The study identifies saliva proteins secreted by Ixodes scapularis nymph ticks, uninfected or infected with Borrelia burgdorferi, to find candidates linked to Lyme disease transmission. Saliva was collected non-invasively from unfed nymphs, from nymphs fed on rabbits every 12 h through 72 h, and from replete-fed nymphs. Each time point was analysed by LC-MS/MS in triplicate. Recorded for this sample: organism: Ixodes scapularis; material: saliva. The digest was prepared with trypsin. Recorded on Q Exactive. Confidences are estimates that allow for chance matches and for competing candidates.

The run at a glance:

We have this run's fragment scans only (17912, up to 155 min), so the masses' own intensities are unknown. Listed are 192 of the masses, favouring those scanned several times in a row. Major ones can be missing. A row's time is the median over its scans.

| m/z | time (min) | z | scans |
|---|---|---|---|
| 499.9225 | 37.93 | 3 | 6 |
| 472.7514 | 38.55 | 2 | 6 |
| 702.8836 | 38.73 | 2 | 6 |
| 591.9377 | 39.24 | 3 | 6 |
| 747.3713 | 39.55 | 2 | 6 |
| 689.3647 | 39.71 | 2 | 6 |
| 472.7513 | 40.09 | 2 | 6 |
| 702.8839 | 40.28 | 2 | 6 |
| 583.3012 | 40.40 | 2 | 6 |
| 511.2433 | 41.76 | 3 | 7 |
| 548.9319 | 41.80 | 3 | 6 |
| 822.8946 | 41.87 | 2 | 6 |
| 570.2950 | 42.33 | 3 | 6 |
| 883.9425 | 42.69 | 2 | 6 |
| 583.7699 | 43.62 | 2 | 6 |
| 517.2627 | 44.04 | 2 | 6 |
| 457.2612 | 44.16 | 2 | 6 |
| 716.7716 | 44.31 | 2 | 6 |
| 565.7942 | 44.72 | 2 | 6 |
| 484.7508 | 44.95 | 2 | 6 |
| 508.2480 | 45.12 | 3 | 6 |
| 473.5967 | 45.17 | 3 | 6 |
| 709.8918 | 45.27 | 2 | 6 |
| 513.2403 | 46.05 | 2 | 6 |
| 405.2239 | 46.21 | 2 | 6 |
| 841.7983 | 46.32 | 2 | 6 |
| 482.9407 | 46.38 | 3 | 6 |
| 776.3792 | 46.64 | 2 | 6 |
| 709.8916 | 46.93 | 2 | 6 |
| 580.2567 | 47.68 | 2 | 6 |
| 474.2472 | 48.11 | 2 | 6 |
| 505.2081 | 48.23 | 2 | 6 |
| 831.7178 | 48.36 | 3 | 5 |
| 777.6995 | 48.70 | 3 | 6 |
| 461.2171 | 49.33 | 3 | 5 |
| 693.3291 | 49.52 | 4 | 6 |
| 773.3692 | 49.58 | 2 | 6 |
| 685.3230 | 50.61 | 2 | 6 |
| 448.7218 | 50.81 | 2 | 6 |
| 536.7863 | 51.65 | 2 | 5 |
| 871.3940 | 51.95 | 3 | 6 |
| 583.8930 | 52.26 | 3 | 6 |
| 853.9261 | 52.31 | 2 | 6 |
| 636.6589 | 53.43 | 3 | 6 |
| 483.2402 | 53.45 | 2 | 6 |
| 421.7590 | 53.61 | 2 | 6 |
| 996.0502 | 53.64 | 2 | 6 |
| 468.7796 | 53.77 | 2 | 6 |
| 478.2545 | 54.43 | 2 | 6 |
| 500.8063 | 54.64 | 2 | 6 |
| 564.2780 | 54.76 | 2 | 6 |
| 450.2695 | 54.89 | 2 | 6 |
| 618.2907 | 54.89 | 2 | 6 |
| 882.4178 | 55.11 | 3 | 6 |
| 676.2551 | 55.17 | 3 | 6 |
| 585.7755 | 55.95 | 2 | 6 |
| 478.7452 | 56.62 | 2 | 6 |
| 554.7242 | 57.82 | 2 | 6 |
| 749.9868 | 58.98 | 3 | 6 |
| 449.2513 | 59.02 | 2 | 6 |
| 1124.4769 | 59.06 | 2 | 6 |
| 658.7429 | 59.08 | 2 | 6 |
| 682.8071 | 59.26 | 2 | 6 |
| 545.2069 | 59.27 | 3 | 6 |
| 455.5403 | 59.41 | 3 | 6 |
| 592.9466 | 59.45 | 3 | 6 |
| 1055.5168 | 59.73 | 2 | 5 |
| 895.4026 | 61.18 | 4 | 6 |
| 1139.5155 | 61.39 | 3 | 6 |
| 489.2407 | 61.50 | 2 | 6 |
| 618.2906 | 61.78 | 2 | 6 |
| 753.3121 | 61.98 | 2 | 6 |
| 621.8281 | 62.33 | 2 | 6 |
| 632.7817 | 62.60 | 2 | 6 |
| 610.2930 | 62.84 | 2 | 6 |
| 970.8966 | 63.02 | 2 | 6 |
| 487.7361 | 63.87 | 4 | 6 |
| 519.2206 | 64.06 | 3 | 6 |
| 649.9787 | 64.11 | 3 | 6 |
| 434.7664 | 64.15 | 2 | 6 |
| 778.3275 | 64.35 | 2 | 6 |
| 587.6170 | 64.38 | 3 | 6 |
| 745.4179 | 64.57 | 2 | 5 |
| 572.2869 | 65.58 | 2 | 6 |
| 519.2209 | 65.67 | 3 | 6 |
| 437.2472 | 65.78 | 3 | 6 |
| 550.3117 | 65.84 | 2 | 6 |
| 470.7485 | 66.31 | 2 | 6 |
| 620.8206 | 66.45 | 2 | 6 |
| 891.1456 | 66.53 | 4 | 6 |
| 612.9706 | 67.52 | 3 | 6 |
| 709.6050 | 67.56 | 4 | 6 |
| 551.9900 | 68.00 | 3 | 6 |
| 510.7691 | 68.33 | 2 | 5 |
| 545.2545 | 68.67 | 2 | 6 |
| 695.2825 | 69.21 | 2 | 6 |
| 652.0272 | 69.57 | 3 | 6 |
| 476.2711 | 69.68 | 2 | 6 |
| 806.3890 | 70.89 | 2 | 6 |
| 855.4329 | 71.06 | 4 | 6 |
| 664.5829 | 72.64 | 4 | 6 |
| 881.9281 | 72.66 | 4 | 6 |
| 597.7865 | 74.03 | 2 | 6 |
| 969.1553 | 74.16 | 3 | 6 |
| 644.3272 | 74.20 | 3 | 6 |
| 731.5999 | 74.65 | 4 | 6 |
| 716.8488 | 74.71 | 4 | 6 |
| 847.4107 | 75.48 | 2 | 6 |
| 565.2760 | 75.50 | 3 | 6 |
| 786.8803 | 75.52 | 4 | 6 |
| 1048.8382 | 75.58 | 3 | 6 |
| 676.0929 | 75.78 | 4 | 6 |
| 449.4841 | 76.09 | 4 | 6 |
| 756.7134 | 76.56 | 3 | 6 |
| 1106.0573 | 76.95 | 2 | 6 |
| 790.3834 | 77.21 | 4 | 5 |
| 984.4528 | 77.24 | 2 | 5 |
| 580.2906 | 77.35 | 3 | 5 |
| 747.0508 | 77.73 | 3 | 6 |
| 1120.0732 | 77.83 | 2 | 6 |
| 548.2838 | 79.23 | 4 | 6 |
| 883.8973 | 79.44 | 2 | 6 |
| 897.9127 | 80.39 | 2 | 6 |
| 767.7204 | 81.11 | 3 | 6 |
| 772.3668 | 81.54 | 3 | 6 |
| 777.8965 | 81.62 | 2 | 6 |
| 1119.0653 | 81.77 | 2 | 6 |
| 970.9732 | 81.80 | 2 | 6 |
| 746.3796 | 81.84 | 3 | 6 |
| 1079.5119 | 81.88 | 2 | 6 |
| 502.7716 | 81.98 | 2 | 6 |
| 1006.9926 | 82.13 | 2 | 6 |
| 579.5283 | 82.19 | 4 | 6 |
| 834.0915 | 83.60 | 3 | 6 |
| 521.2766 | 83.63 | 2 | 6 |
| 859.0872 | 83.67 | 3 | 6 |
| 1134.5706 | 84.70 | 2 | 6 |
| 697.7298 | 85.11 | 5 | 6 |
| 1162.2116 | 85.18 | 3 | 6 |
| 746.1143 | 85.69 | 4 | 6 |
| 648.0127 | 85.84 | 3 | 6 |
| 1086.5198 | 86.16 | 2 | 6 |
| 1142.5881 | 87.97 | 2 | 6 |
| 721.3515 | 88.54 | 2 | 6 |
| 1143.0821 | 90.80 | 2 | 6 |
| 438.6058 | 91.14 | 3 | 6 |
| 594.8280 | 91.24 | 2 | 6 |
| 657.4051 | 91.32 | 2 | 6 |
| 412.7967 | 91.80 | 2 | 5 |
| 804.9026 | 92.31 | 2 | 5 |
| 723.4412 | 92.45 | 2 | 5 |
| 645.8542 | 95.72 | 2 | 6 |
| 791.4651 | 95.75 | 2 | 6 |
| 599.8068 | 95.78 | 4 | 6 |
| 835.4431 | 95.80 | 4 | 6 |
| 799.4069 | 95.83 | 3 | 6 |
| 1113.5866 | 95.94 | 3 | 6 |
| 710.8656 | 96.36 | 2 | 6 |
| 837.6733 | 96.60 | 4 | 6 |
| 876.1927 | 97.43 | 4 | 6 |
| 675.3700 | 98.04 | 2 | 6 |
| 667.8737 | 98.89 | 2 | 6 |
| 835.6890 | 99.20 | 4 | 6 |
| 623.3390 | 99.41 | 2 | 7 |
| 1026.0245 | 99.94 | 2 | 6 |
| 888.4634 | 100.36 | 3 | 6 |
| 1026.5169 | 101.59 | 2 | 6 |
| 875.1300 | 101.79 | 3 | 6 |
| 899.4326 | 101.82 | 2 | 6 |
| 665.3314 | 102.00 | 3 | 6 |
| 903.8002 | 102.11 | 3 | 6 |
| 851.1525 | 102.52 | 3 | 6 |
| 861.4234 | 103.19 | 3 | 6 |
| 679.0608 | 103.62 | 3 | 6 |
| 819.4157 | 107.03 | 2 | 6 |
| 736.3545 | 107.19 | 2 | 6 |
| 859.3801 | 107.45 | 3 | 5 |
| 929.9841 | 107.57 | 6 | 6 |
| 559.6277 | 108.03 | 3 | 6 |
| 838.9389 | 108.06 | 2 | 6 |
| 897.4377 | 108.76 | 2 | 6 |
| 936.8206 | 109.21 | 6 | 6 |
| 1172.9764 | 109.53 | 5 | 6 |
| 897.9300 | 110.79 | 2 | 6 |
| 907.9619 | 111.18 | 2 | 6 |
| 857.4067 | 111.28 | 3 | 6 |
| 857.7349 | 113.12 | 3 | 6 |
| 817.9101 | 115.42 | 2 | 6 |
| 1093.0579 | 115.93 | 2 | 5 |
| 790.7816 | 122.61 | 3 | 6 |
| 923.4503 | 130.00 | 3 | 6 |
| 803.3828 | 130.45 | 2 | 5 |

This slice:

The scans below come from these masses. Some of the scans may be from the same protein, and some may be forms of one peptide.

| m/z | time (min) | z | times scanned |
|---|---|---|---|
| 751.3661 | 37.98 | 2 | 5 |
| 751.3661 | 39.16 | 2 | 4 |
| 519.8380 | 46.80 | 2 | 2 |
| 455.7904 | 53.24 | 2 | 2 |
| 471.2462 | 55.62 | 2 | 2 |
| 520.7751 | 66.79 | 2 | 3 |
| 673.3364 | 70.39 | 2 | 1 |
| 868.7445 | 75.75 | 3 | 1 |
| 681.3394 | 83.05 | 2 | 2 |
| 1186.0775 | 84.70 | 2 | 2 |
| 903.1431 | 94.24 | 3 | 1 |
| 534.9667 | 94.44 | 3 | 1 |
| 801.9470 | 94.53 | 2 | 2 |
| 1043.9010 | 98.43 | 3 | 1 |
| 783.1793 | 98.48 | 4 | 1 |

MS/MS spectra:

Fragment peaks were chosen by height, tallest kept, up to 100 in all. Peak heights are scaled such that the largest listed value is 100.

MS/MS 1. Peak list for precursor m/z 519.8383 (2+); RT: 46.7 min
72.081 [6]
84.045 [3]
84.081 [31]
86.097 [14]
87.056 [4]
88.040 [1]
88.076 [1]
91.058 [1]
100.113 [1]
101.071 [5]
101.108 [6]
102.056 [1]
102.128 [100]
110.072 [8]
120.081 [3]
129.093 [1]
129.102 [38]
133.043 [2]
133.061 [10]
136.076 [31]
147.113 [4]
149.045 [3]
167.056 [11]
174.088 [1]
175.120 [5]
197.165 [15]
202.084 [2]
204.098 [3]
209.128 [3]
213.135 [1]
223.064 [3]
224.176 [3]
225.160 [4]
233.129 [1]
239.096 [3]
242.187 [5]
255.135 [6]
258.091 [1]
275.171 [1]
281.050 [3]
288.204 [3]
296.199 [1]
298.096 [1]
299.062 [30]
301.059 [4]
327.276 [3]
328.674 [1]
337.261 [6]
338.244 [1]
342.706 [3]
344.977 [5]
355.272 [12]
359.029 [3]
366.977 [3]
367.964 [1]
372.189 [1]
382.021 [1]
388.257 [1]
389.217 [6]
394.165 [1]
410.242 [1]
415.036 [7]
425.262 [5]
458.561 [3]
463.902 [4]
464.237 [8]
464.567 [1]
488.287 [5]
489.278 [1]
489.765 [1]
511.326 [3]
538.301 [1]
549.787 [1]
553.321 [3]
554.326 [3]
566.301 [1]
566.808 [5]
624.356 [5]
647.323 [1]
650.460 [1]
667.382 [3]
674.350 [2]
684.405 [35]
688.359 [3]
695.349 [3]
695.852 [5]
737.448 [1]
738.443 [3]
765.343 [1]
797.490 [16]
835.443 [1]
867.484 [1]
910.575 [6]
Rank 1: KLLPVVNQK
Confidence: firm
Other possibilities: none found
Source protein: Putative alpha-macroglobulin (A0A4D5RM39)
Peak assignments:
72.081	imm. V
84.045	imm. Q-NH3
84.081	imm. K-NH3
86.097	imm. L/I
87.056	imm. N
101.071	imm. Q
101.108	a1
129.102	y1-H2O
147.113	y1
224.176	b2-H2O
225.160	b2-NH3
242.187	b2
275.171	y2
296.199	int(PVV)
327.276	a3
337.261	b3-H2O
338.244	b3-NH3
342.706	y6^2
355.272	b3
372.189	y3-NH3
389.217	y3
410.242	int(PVVN)
488.287	y4
511.326	prec-NH3^2
538.301	int(PVVNQ)
650.460	b6
667.382	y6-NH3
684.405	y6
797.490	y7
910.575	y8

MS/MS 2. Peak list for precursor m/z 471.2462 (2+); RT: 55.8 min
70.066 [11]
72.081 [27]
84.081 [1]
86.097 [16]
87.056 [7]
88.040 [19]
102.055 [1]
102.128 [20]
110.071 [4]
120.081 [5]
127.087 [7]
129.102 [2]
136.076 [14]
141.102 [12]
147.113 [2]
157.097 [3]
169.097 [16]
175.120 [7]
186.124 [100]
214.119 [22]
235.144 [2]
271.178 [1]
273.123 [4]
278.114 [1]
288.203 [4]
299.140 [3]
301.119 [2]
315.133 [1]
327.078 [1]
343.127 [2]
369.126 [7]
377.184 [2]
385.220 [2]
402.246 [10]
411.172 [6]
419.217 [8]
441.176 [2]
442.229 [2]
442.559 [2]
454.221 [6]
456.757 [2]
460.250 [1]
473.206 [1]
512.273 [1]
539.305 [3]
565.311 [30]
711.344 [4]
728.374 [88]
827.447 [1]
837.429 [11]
Rank 1: NVYYNLR
Confidence: firm
Other possibilities: none found
Source protein: Putative alpha-macroglobulin (A0A4D5RM39)
Peak assignments:
72.081	imm. V
86.097	imm. L/I
87.056	a1
136.076	imm. Y
175.120	y1
186.124	a2
214.119	b2
271.178	y2-NH3
278.114	int(YN)
288.203	y2
377.184	b3
385.220	y3-NH3
402.246	y3
441.176	int(YYN)
565.311	y4
711.344	y5-NH3
728.374	y5
827.447	y6

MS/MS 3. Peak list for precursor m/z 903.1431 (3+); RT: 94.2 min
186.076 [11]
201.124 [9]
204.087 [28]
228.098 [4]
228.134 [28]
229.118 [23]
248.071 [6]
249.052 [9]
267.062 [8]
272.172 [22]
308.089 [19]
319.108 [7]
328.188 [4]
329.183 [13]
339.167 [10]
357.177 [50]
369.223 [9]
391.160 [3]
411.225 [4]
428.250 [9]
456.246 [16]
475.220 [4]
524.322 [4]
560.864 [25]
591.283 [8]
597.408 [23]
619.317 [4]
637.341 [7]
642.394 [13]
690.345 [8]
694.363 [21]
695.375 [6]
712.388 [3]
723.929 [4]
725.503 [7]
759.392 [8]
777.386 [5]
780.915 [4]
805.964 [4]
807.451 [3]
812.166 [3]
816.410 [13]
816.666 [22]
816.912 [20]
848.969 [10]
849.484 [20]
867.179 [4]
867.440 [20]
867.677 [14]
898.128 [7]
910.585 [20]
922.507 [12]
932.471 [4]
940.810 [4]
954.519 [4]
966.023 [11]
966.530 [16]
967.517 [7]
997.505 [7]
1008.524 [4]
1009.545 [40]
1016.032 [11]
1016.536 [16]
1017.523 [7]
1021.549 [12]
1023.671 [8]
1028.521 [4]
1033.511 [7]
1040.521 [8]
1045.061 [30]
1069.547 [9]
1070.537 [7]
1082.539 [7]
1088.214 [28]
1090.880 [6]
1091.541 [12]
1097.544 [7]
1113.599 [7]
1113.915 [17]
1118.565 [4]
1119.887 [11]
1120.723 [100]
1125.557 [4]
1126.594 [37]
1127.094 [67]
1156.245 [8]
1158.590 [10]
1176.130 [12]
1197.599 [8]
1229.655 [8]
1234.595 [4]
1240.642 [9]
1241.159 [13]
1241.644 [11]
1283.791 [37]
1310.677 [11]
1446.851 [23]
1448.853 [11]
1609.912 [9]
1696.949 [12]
Rank 1: GAVEVYASSFSYYYPIGQKPVILR
Confidence: firm
Other possibilities: none found
Source protein: Putative alpha-macroglobulin (A0A4D5RM39)
Peak assignments:
201.124	int(VE-CO)
228.134	b3
229.118	int(VE)
328.188	int(VEV)
329.183	a4
339.167	b4-H2O
357.177	b4
428.250	a5
456.246	b5
524.322	int(PIGQK)
560.864	y10^2
597.408	y5
619.317	b6
642.394	y11^2
690.345	b7
723.929	y12^2
725.503	y6
777.386	b8
848.969	y14^2
910.585	y8
922.507	y15^2
966.023	y16^2
966.530	y16^2+i
1009.545	y17^2
1023.671	y9
1045.061	y18^2
1120.723	y10
1126.594	y19^2
1127.094	y19^2+i
1176.130	y20^2
1240.642	y21^2
1283.791	y11
1446.851	y12
1609.912	y13
1696.949	y14

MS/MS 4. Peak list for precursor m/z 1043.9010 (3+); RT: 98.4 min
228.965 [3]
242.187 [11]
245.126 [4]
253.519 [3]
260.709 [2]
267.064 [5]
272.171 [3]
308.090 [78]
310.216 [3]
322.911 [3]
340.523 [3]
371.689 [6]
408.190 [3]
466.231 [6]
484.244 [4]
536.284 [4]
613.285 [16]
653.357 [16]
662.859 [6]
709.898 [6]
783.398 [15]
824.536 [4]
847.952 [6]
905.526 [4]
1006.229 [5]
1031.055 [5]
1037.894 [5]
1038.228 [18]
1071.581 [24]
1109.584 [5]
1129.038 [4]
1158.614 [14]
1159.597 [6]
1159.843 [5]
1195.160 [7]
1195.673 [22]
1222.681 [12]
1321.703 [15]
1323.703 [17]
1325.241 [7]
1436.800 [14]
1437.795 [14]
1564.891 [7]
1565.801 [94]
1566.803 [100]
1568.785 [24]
Rank 1: N[Deamidated]GPTLEKPSALLTLKPFYSPSGNSLLIDR
Confidence: good
Other possibilities: none found
Source protein: Putative alpha-macroglobulin (A0A4D5RM39)
Peak assignments:
242.187	int(LK)
245.126	int(PF)
408.190	int(PFY)
466.231	b5-H2O
484.244	b5
536.284	y10^2
613.285	b6
653.357	b13-H2O^2
709.898	b14-H2O^2
783.398	y14^2
1037.894	prec-H2O^3
1038.228	prec-NH3^3
1071.581	y10
1109.584	b11
1158.614	y11
1195.160	y22^2
1222.681	b12
1323.703	b13
1436.800	b14
1437.795	b14+i
1564.891	b15
1565.801	y14
1566.803	y14+i

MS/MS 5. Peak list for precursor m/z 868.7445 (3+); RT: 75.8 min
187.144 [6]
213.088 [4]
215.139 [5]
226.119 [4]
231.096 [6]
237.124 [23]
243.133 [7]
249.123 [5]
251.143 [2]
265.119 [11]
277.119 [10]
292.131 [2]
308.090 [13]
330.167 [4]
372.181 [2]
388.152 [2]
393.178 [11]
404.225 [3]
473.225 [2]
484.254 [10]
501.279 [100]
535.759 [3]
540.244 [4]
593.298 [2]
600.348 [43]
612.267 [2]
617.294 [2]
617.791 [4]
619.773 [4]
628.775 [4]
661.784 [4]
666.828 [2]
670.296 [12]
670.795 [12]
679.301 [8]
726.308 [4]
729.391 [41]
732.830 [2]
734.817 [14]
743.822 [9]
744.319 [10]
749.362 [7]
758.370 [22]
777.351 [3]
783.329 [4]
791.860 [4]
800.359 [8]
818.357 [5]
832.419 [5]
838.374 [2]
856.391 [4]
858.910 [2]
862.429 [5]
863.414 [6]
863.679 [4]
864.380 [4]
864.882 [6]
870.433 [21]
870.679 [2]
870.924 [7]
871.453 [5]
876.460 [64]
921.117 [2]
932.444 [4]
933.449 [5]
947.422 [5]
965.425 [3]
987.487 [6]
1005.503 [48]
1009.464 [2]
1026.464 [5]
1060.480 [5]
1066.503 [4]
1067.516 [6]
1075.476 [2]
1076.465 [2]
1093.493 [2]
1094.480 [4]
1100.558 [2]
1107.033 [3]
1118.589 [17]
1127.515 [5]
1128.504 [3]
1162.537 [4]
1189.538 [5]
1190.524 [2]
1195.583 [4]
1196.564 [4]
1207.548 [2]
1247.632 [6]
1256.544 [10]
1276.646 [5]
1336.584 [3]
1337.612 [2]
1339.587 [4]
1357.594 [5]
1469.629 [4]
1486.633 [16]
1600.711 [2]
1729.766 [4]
Rank 1: TYQFENKDTETELEFEVPQTR
Confidence: firm
Other possibilities: none found
Source protein: Putative alpha-macroglobulin (A0A4D5RM39)
Peak assignments:
215.139	int(EL-CO)
226.119	int(PQ)
237.124	a2
243.133	int(EL)
249.123	int(FE-CO)
251.143	y4^2
265.119	b2
277.119	int(FE)
292.131	int(YQ)
393.178	b3
404.225	y3
473.225	int(ETEL)
484.254	y4-NH3
501.279	y4
540.244	b4
600.348	y5
619.773	b10-H2O^2
628.775	b10^2
670.296	b11-H2O^2
670.795	b11-H2O^2+i
679.301	b11^2
729.391	y6
734.817	b12-H2O^2
743.822	b12^2
744.319	b12^2+i
783.329	b6
800.359	b13^2
864.882	b14^2
876.460	y7
987.487	y8-H2O
1005.503	y8
1026.464	b8
1118.589	y9
1247.632	y10
1256.544	b10
1339.587	b11-H2O
1357.594	b11
1486.633	b12

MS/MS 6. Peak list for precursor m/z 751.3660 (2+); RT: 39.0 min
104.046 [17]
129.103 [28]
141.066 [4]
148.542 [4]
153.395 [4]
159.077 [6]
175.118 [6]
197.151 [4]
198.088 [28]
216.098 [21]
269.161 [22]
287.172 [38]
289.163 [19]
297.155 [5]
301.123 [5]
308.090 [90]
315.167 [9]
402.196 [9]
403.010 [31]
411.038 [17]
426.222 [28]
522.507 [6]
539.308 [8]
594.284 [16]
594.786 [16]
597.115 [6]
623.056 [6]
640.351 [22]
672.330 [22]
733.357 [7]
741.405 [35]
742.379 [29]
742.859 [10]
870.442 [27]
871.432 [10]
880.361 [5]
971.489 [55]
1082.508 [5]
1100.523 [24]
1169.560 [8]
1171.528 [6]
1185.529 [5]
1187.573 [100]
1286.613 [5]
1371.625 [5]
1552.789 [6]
Rank 1: GTGVSETETTLHNR
Confidence: firm
Other possibilities: none found
Source protein: Putative alpha-macroglobulin (A0A4D5RM39)
Peak assignments:
141.066	b2-H2O
159.077	b2
175.118	y1
198.088	b3-H2O
216.098	b3
287.172	a4
289.163	y2
297.155	b4-H2O
315.167	b4
402.196	b5
426.222	y3
539.308	y4
594.284	y10^2
594.786	y10^2+i
640.351	y5
672.330	y12^2
741.405	y6
742.859	prec-NH3^2
870.442	y7
971.489	y8
1082.508	y9-H2O
1100.523	y9
1169.560	y10-H2O
1187.573	y10
1286.613	y11

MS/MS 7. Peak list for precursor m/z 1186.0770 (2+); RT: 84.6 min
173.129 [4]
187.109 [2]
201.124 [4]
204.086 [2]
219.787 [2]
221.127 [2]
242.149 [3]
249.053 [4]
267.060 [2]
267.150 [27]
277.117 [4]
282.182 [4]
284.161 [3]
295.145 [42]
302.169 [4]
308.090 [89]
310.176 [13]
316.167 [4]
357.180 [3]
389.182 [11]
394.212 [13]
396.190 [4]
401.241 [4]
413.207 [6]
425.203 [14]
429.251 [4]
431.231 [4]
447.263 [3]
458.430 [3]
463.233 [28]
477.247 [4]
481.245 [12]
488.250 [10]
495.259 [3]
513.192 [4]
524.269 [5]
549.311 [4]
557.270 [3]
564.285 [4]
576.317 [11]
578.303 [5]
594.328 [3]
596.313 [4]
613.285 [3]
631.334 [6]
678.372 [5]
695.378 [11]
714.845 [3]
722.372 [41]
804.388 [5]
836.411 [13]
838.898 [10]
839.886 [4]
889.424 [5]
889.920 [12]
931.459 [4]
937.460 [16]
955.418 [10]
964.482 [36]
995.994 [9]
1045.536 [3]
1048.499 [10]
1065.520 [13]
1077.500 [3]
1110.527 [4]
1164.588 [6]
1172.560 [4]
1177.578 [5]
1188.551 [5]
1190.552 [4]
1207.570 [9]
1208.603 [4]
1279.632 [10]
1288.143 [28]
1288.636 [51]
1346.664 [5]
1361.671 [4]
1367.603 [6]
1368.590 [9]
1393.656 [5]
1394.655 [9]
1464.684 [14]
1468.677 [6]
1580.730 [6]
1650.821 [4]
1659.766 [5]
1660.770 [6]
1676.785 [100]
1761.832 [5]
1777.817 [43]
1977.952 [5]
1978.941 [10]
Rank 1: FFVSITPDANDVQTNPTVDYK
Confidence: firm
Other possibilities: none found
Source protein: Putative alpha-macroglobulin (A0A4D5RM39)
Peak assignments:
173.129	int(SI-CO)
187.109	int(VS)
201.124	int(SI)
267.150	a2
284.161	int(SIT-H2O)
295.145	b2
302.169	int(SIT)
310.176	y2
394.212	b3
401.241	int(VSIT)
425.203	y3
447.263	int(FVSI)
463.233	b4-H2O
481.245	b4
513.192	int(PDAND)
524.269	y4
576.317	b5-H2O
594.328	b5
695.378	b6
722.372	y6
836.411	y7
838.898	y15^2
889.424	y16^2
937.460	y8
1048.499	y9-NH3
1065.520	y9
1164.588	y10
1177.578	prec-NH3^2
1190.552	b11-NH3
1207.570	b11
1279.632	y11
1288.636	b12-H2O
1393.656	y12
1464.684	y13
1659.766	y15-NH3
1660.770	y15-NH3+i
1676.785	y15
1777.817	y16
1977.952	y18
1978.941	y18+i

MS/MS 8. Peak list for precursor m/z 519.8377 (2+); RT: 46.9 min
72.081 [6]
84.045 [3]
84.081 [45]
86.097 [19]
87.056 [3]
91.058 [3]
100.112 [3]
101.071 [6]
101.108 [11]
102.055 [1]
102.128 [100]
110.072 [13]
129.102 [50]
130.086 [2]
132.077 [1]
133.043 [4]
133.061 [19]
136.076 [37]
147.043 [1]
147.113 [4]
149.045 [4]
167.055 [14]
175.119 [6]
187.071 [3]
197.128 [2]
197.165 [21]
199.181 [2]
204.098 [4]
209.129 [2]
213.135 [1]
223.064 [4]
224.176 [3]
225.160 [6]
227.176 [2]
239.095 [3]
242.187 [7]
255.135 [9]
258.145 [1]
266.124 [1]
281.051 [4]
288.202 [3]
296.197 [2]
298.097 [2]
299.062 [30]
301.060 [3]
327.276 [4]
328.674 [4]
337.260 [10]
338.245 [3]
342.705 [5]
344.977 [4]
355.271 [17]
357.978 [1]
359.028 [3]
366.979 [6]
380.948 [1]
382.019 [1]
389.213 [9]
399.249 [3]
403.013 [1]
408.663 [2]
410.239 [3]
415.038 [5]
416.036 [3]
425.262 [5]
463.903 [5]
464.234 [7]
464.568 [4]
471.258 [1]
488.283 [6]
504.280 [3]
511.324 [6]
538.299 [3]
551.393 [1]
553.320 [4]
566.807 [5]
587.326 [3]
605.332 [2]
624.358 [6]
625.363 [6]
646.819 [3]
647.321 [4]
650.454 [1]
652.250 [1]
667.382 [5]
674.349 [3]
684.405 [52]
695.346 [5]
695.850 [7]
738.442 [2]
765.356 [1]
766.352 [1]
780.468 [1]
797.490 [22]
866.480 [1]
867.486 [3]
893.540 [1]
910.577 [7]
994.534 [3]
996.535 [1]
Same precursor as scan 1 and at about the same time. Shared peaks include that scan's b6, y1, y3, y4, y6, y6^2, y7 and y8.
Rank 1: KLLPVVNQK
Confidence: firm
Other possibilities: none found
Source protein: Putative alpha-macroglobulin (A0A4D5RM39)
Peak assignments:
72.081	imm. V
84.045	imm. Q-NH3
84.081	imm. K-NH3
86.097	imm. L/I
87.056	imm. N
101.071	imm. Q
101.108	a1
129.102	y1-H2O
130.086	y1-NH3
147.113	y1
224.176	b2-H2O
225.160	b2-NH3
242.187	b2
258.145	y2-NH3
296.197	int(PVV)
327.276	a3
337.260	b3-H2O
338.245	b3-NH3
342.705	y6^2
355.271	b3
389.213	y3
399.249	y7^2
410.239	int(PVVN)
471.258	y4-NH3
488.283	y4
511.324	prec-NH3^2
538.299	int(PVVNQ)
551.393	b5
650.454	b6
667.382	y6-NH3
684.405	y6
780.468	y7-NH3
797.490	y7
893.540	y8-NH3
910.577	y8

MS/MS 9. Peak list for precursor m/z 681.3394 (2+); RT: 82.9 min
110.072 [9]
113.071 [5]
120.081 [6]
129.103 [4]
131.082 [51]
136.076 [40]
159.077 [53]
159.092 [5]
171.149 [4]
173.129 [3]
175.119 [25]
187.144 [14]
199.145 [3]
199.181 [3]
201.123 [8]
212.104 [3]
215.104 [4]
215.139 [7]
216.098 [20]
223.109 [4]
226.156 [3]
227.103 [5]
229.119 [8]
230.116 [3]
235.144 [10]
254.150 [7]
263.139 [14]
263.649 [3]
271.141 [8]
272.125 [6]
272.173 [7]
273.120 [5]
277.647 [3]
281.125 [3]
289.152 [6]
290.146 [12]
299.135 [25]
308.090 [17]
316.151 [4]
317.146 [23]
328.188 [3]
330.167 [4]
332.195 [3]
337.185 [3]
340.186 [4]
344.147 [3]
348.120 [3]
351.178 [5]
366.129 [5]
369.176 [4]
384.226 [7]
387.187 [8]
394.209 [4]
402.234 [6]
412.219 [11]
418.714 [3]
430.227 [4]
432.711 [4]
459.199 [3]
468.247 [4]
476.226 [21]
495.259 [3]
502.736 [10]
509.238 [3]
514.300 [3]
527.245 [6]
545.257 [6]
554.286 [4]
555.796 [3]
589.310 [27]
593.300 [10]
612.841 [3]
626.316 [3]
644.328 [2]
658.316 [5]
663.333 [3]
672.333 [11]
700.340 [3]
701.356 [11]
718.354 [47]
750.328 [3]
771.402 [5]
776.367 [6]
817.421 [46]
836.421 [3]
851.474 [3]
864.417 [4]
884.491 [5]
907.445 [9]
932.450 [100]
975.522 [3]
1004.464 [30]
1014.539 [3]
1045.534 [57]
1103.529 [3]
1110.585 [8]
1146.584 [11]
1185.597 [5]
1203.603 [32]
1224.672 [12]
Rank 1: SAGTLDVELWDR
Confidence: firm
Other possibilities: none found
Source protein: Putative alpha-macroglobulin (A0A4D5RM39)
Peak assignments:
131.082	a2
159.077	b2
159.092	imm. W
175.119	y1
187.144	int(TL-CO)
201.123	int(LD-CO)
212.104	int(AGT-H2O)
215.104	int(DV)
215.139	int(TL)
216.098	b3
229.119	int(LD)
230.116	int(AGT)
273.120	y2-NH3
289.152	a4
290.146	y2
299.135	b4-H2O
317.146	b4
328.188	int(LDV)
330.167	int(TLD)
344.147	int(DVE)
387.187	int(GTLD)
402.234	a5
412.219	b5-H2O
430.227	b5
459.199	y3-NH3
476.226	y3
527.245	b6-H2O
545.257	b6
589.310	y4
593.300	y10-H2O^2
626.316	b7-H2O
644.328	b7
672.333	prec-H2O^2
700.340	y5-H2O
718.354	y5
817.421	y6
932.450	y7
1045.534	y8
1146.584	y9
1185.597	y10-H2O
1203.603	y10

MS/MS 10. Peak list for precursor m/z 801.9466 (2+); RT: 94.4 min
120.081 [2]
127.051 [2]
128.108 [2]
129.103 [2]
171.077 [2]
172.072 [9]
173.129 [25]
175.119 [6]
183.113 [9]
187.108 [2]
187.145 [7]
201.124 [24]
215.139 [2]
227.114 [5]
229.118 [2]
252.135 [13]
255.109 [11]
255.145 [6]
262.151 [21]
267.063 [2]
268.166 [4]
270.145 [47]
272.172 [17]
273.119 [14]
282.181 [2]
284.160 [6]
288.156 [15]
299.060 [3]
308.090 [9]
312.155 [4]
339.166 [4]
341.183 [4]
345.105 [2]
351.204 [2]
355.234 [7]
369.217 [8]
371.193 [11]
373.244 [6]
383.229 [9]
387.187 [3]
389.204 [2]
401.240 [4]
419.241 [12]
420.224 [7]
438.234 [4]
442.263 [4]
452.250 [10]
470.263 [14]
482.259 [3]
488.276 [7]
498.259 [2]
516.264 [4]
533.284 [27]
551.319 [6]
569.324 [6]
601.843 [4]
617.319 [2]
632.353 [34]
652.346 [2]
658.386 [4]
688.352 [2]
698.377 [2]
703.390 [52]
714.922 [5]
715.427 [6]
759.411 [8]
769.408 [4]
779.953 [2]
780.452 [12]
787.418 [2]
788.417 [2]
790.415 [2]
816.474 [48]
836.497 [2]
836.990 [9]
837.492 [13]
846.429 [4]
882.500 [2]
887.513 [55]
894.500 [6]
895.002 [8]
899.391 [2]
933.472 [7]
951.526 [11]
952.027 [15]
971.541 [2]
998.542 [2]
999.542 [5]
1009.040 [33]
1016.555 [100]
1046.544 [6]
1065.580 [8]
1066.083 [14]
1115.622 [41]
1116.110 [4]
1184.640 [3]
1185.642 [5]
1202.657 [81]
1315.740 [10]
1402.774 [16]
Rank 1: VTSLSVEALAVNFPR
Confidence: firm
Other possibilities: none found
Source protein: Putative alpha-macroglobulin (A0A4D5RM39)
Peak assignments:
120.081	imm. F
173.129	a2
175.119	y1
183.113	b2-H2O
187.108	int(SV)
201.124	b2
229.118	int(VE)
255.145	y2-NH3
270.145	b3-H2O
272.172	y2
288.156	b3
355.234	int(ALAV)
373.244	a4
383.229	b4-H2O
387.187	int(SVEA)
389.204	int(TSLS)
401.240	b4
419.241	y3
470.263	b5-H2O
488.276	b5
533.284	y4
632.353	y5
698.377	b7-H2O
703.390	y6
769.408	b8-H2O
787.418	b8
788.417	b8+i
816.474	y7
882.500	b9-H2O
887.513	y8
971.541	b10
998.542	y9-H2O
1016.555	y9
1115.622	y10
1202.657	y11
1315.740	y12
1402.774	y13

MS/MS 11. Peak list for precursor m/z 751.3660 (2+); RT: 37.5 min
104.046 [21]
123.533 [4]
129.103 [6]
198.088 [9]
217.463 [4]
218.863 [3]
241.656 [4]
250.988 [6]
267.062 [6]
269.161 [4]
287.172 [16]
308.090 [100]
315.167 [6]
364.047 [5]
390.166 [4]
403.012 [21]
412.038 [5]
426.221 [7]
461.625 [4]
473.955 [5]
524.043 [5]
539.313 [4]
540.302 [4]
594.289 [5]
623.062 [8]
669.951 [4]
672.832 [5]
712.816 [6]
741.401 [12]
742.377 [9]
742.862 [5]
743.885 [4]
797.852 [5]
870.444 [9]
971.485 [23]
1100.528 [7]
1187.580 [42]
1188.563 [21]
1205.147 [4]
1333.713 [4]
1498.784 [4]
Same precursor as scan 6, but 2 min earlier. Recurring here: scan 6's y3, y4, y6, y7, y8, y9, y10 and y10^2.
Rank 1: GTGVSETETTLHNR
Confidence: firm
Other possibilities: none found
Source protein: Putative alpha-macroglobulin (A0A4D5RM39)
Peak assignments:
198.088	b3-H2O
287.172	a4
315.167	b4
426.221	y3
539.313	y4
594.289	y10^2
741.401	y6
742.862	prec-NH3^2
870.444	y7
971.485	y8
1100.528	y9
1187.580	y10

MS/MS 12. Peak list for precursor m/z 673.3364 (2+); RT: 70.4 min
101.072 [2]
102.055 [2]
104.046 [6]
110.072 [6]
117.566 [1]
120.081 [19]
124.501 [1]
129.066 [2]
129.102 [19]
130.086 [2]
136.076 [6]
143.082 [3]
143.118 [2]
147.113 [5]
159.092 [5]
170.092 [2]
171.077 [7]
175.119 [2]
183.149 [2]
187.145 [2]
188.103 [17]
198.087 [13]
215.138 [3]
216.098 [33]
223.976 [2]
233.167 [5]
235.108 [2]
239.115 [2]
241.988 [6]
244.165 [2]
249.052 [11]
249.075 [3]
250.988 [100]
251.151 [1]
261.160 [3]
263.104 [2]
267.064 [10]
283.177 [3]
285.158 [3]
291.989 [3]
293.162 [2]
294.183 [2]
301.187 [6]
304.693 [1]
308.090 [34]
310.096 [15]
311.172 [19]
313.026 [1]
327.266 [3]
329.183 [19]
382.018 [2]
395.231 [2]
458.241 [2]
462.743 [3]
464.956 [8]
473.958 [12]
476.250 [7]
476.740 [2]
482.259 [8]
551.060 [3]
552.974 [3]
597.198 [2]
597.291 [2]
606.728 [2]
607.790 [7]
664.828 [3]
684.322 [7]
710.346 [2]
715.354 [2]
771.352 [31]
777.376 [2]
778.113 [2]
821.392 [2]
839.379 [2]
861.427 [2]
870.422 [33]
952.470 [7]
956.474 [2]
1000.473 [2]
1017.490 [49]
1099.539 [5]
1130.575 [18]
Rank 1: NTLFVSSDSTFK
Confidence: firm
Other possibilities: none found
Source protein: Putative alpha-macroglobulin (A0A4D5RM39)
Peak assignments:
120.081	imm. F
129.102	y1-H2O
130.086	y1-NH3
147.113	y1
187.145	int(TL-CO)
188.103	a2
198.087	b2-H2O
215.138	int(TL)
216.098	b2
233.167	int(LF-CO)
261.160	int(LF)
294.183	y2
301.187	a3
311.172	b3-H2O
329.183	b3
395.231	y3
458.241	b4-H2O
476.250	b4
482.259	y4
597.291	y5
664.828	prec-NH3^2
684.322	y6
771.352	y7
870.422	y8
1000.473	y9-NH3
1017.490	y9
1130.575	y10

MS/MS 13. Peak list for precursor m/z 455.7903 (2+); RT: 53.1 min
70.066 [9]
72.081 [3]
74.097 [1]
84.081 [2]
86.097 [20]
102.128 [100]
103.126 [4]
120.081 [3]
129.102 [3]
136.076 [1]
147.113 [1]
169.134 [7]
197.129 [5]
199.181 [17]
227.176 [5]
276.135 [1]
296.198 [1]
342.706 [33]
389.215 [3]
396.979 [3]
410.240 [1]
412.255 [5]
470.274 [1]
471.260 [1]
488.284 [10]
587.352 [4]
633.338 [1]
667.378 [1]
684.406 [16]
Relative to scan 8, the neutral mass is about 128.09 Da lighter. Recurring here: that scan's y1, y3, y4, y6 and y6^2. Moved by the same mass: scan 8's b3 to 227.176 (b2 here).
Rank 1: LLPVVNQK
Confidence: firm
Other possibilities: none found
Source protein: Putative alpha-macroglobulin (A0A4D5RM39)
Peak assignments:
70.066	imm. P
72.081	imm. V
84.081	imm. K-NH3
86.097	imm. L/I
129.102	y1-H2O
147.113	y1
169.134	int(PV-CO)
197.129	int(PV)
199.181	a2
227.176	b2
296.198	int(PVV)
342.706	y6^2
389.215	y3
410.240	int(PVVN)
470.274	y4-H2O
471.260	y4-NH3
488.284	y4
587.352	y5
667.378	y6-NH3
684.406	y6

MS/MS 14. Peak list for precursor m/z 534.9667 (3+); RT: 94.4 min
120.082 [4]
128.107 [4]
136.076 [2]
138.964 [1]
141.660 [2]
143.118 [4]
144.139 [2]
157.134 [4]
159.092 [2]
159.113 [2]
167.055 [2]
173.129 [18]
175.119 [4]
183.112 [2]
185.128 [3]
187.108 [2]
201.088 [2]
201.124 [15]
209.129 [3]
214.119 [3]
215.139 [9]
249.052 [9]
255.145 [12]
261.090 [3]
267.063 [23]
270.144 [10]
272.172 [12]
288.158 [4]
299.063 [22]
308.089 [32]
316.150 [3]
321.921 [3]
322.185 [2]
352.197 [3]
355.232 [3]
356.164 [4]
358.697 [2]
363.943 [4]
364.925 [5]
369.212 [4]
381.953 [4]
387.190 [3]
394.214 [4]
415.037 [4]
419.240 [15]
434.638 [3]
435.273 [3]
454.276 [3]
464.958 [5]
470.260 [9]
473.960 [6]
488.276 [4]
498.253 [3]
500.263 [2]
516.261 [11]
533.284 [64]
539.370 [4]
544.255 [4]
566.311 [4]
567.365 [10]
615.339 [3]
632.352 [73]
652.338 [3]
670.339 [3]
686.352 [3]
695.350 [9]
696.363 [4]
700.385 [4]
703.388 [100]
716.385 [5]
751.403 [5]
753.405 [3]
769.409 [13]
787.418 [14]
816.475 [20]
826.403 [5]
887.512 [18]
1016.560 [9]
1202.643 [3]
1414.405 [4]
The same neutral mass as scan 10, at another charge and at about the same time. Shared peaks include that scan's y3, y4, y5, y6, y7, y8, y9 and y11.
Rank 1: VTSLSVEALAVNFPR
Confidence: firm
Other possibilities: none found
Source protein: Putative alpha-macroglobulin (A0A4D5RM39)
Peak assignments:
120.082	imm. F
157.134	int(AL-CO)
159.113	int(SV-CO)
173.129	a2
175.119	y1
183.112	b2-H2O
185.128	int(AL)
187.108	int(SV)
201.088	int(EA)
201.124	b2
214.119	int(VN)
255.145	y2-NH3
270.144	b3-H2O
272.172	y2
288.158	b3
316.150	int(SVE)
352.197	y6^2
355.232	int(ALAV)
387.190	int(SVEA)
419.240	y3
470.260	b5-H2O
488.276	b5
500.263	y9-NH3^2
516.261	y4-NH3
533.284	y4
632.352	y5
703.388	y6
716.385	b7
769.409	b8-H2O
787.418	b8
816.475	y7
887.512	y8
1016.560	y9
1202.643	y11

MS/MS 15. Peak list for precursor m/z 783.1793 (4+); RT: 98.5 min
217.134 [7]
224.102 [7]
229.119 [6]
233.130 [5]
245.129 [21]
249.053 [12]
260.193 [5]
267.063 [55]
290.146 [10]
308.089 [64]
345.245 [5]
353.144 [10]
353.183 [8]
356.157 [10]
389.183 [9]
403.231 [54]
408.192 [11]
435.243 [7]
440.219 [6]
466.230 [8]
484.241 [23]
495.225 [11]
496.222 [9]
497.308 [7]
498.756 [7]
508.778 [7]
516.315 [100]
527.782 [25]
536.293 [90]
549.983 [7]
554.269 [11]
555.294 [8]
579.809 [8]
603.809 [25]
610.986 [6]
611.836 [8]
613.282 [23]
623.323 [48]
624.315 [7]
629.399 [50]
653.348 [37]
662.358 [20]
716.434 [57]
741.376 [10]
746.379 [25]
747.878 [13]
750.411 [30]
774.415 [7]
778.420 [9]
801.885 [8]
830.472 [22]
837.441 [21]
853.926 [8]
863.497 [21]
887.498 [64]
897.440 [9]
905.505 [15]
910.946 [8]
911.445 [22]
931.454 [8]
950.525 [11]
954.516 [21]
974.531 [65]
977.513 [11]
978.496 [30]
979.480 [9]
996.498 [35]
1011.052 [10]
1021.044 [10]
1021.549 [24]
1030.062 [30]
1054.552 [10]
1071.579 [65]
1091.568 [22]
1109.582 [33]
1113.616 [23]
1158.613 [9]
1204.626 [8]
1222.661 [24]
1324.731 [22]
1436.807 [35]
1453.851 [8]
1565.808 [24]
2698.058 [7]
Same neutral mass as scan 4, in a different charge state and at about the same time. Shared peaks include that scan's b6, b11, b12, b14, y10, y10^2, y11 and y14.
Rank 1: N[Deamidated]GPTLEKPSALLTLKPFYSPSGNSLLIDR
Confidence: good
Other possibilities: none found
Source protein: Putative alpha-macroglobulin (A0A4D5RM39)
Peak assignments:
217.134	int(PF-CO)
229.119	int(ID)
245.129	int(PF)
290.146	y2
353.144	b4-H2O
356.157	int(PSGN)
403.231	y3
408.192	int(PFY)
435.243	y8-H2O^2
466.230	b5-H2O
484.241	b5
495.225	int(PFYS)
498.756	b10^2
516.315	y4
527.782	y10-NH3^2
536.293	y10^2
555.294	b11^2
579.809	y11^2
611.836	b12^2
613.282	b6
629.399	y5
653.348	b13-H2O^2
662.358	b13^2
716.434	y6
741.376	b7
830.472	y7
887.498	y8
954.516	y17^2
974.531	y9
978.496	b10-H2O
979.480	b10-NH3
996.498	b10
1011.052	y18^2
1021.044	b19-H2O^2
1021.549	b19-NH3^2
1030.062	b19^2
1054.552	y10-NH3
1071.579	y10
1091.568	b11-H2O
1109.582	b11
1158.613	y11
1222.661	b12
1436.807	b14
1565.808	y14

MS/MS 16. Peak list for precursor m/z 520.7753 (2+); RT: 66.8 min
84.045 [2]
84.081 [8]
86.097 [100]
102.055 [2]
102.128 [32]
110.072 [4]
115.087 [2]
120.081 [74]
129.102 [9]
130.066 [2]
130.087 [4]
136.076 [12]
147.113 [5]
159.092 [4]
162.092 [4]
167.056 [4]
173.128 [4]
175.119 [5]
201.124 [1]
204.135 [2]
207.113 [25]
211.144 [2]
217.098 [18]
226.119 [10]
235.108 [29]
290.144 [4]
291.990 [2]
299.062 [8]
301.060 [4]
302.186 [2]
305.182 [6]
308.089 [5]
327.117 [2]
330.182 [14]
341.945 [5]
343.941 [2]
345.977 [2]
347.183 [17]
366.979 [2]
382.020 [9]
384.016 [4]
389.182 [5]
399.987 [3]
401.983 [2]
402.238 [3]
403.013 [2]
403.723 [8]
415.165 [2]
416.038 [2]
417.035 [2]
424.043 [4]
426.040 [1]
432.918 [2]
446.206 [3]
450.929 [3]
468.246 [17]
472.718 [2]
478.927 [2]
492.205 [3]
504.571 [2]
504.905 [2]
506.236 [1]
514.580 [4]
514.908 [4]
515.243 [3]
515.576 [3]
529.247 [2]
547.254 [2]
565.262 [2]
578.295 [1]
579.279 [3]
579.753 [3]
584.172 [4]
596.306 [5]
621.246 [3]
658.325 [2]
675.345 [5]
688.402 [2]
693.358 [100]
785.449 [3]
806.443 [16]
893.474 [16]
Rank 1: FSLPQYGTK
Confidence: firm
Other possibilities: none found
Source protein: Putative alpha-macroglobulin (A0A4D5RM39)
Peak assignments:
84.045	imm. Q-NH3
84.081	imm. K-NH3
86.097	imm. L/I
120.081	imm. F
129.102	y1-H2O
130.087	y1-NH3
136.076	imm. Y
147.113	y1
173.128	int(SL-CO)
201.124	int(SL)
207.113	a2
211.144	int(LP)
217.098	b2-H2O
226.119	int(PQ)
235.108	b2
290.144	y5-NH3^2
305.182	y3
330.182	b3-H2O
347.183	y6^2
389.182	int(PQY)
403.723	y7^2
446.206	int(PQYG)
468.246	y4
547.254	int(PQYGT)
578.295	y5-H2O
579.279	y5-NH3
596.306	y5
675.345	y6-H2O
693.358	y6
806.443	y7
893.474	y8

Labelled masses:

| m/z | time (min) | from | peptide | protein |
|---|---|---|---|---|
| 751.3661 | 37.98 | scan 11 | GTGVSETETTLHNR | Putative alpha-macroglobulin (A0A4D5RM39) |
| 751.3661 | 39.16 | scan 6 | GTGVSETETTLHNR | Putative alpha-macroglobulin (A0A4D5RM39) |
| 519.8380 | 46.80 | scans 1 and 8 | KLLPVVNQK | Putative alpha-macroglobulin (A0A4D5RM39) |
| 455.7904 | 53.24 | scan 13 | LLPVVNQK | Putative alpha-macroglobulin (A0A4D5RM39) |
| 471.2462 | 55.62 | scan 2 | NVYYNLR | Putative alpha-macroglobulin (A0A4D5RM39) |
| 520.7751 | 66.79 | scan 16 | FSLPQYGTK | Putative alpha-macroglobulin (A0A4D5RM39) |
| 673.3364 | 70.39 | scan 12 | NTLFVSSDSTFK | Putative alpha-macroglobulin (A0A4D5RM39) |
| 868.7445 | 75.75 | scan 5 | TYQFENKDTETELEFEVPQTR | Putative alpha-macroglobulin (A0A4D5RM39) |
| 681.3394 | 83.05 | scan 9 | SAGTLDVELWDR | Putative alpha-macroglobulin (A0A4D5RM39) |
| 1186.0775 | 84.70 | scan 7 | FFVSITPDANDVQTNPTVDYK | Putative alpha-macroglobulin (A0A4D5RM39) |
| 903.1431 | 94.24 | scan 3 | GAVEVYASSFSYYYPIGQKPVILR | Putative alpha-macroglobulin (A0A4D5RM39) |
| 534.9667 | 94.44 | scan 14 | VTSLSVEALAVNFPR | Putative alpha-macroglobulin (A0A4D5RM39) |
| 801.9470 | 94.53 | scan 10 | VTSLSVEALAVNFPR | Putative alpha-macroglobulin (A0A4D5RM39) |
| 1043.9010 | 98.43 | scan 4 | N[Deamidated]GPTLEKPSALLTLKPFYSPSGNSLLIDR | Putative alpha-macroglobulin (A0A4D5RM39) |
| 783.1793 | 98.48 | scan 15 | N[Deamidated]GPTLEKPSALLTLKPFYSPSGNSLLIDR | Putative alpha-macroglobulin (A0A4D5RM39) |

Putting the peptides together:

- Scans 1, 2, 3, 4, 5, 6, 7, 8, 9, 10, 11, 12, 13, 14, 15 and 16: 12 peptides of Putative alpha-macroglobulin (A0A4D5RM39). These scans cover residues 53-64, 79-99, 101-107, 160-168, 234-254, 267-290, 330-343, 360-371, 432-455 and 460-488 of its 1550 residues.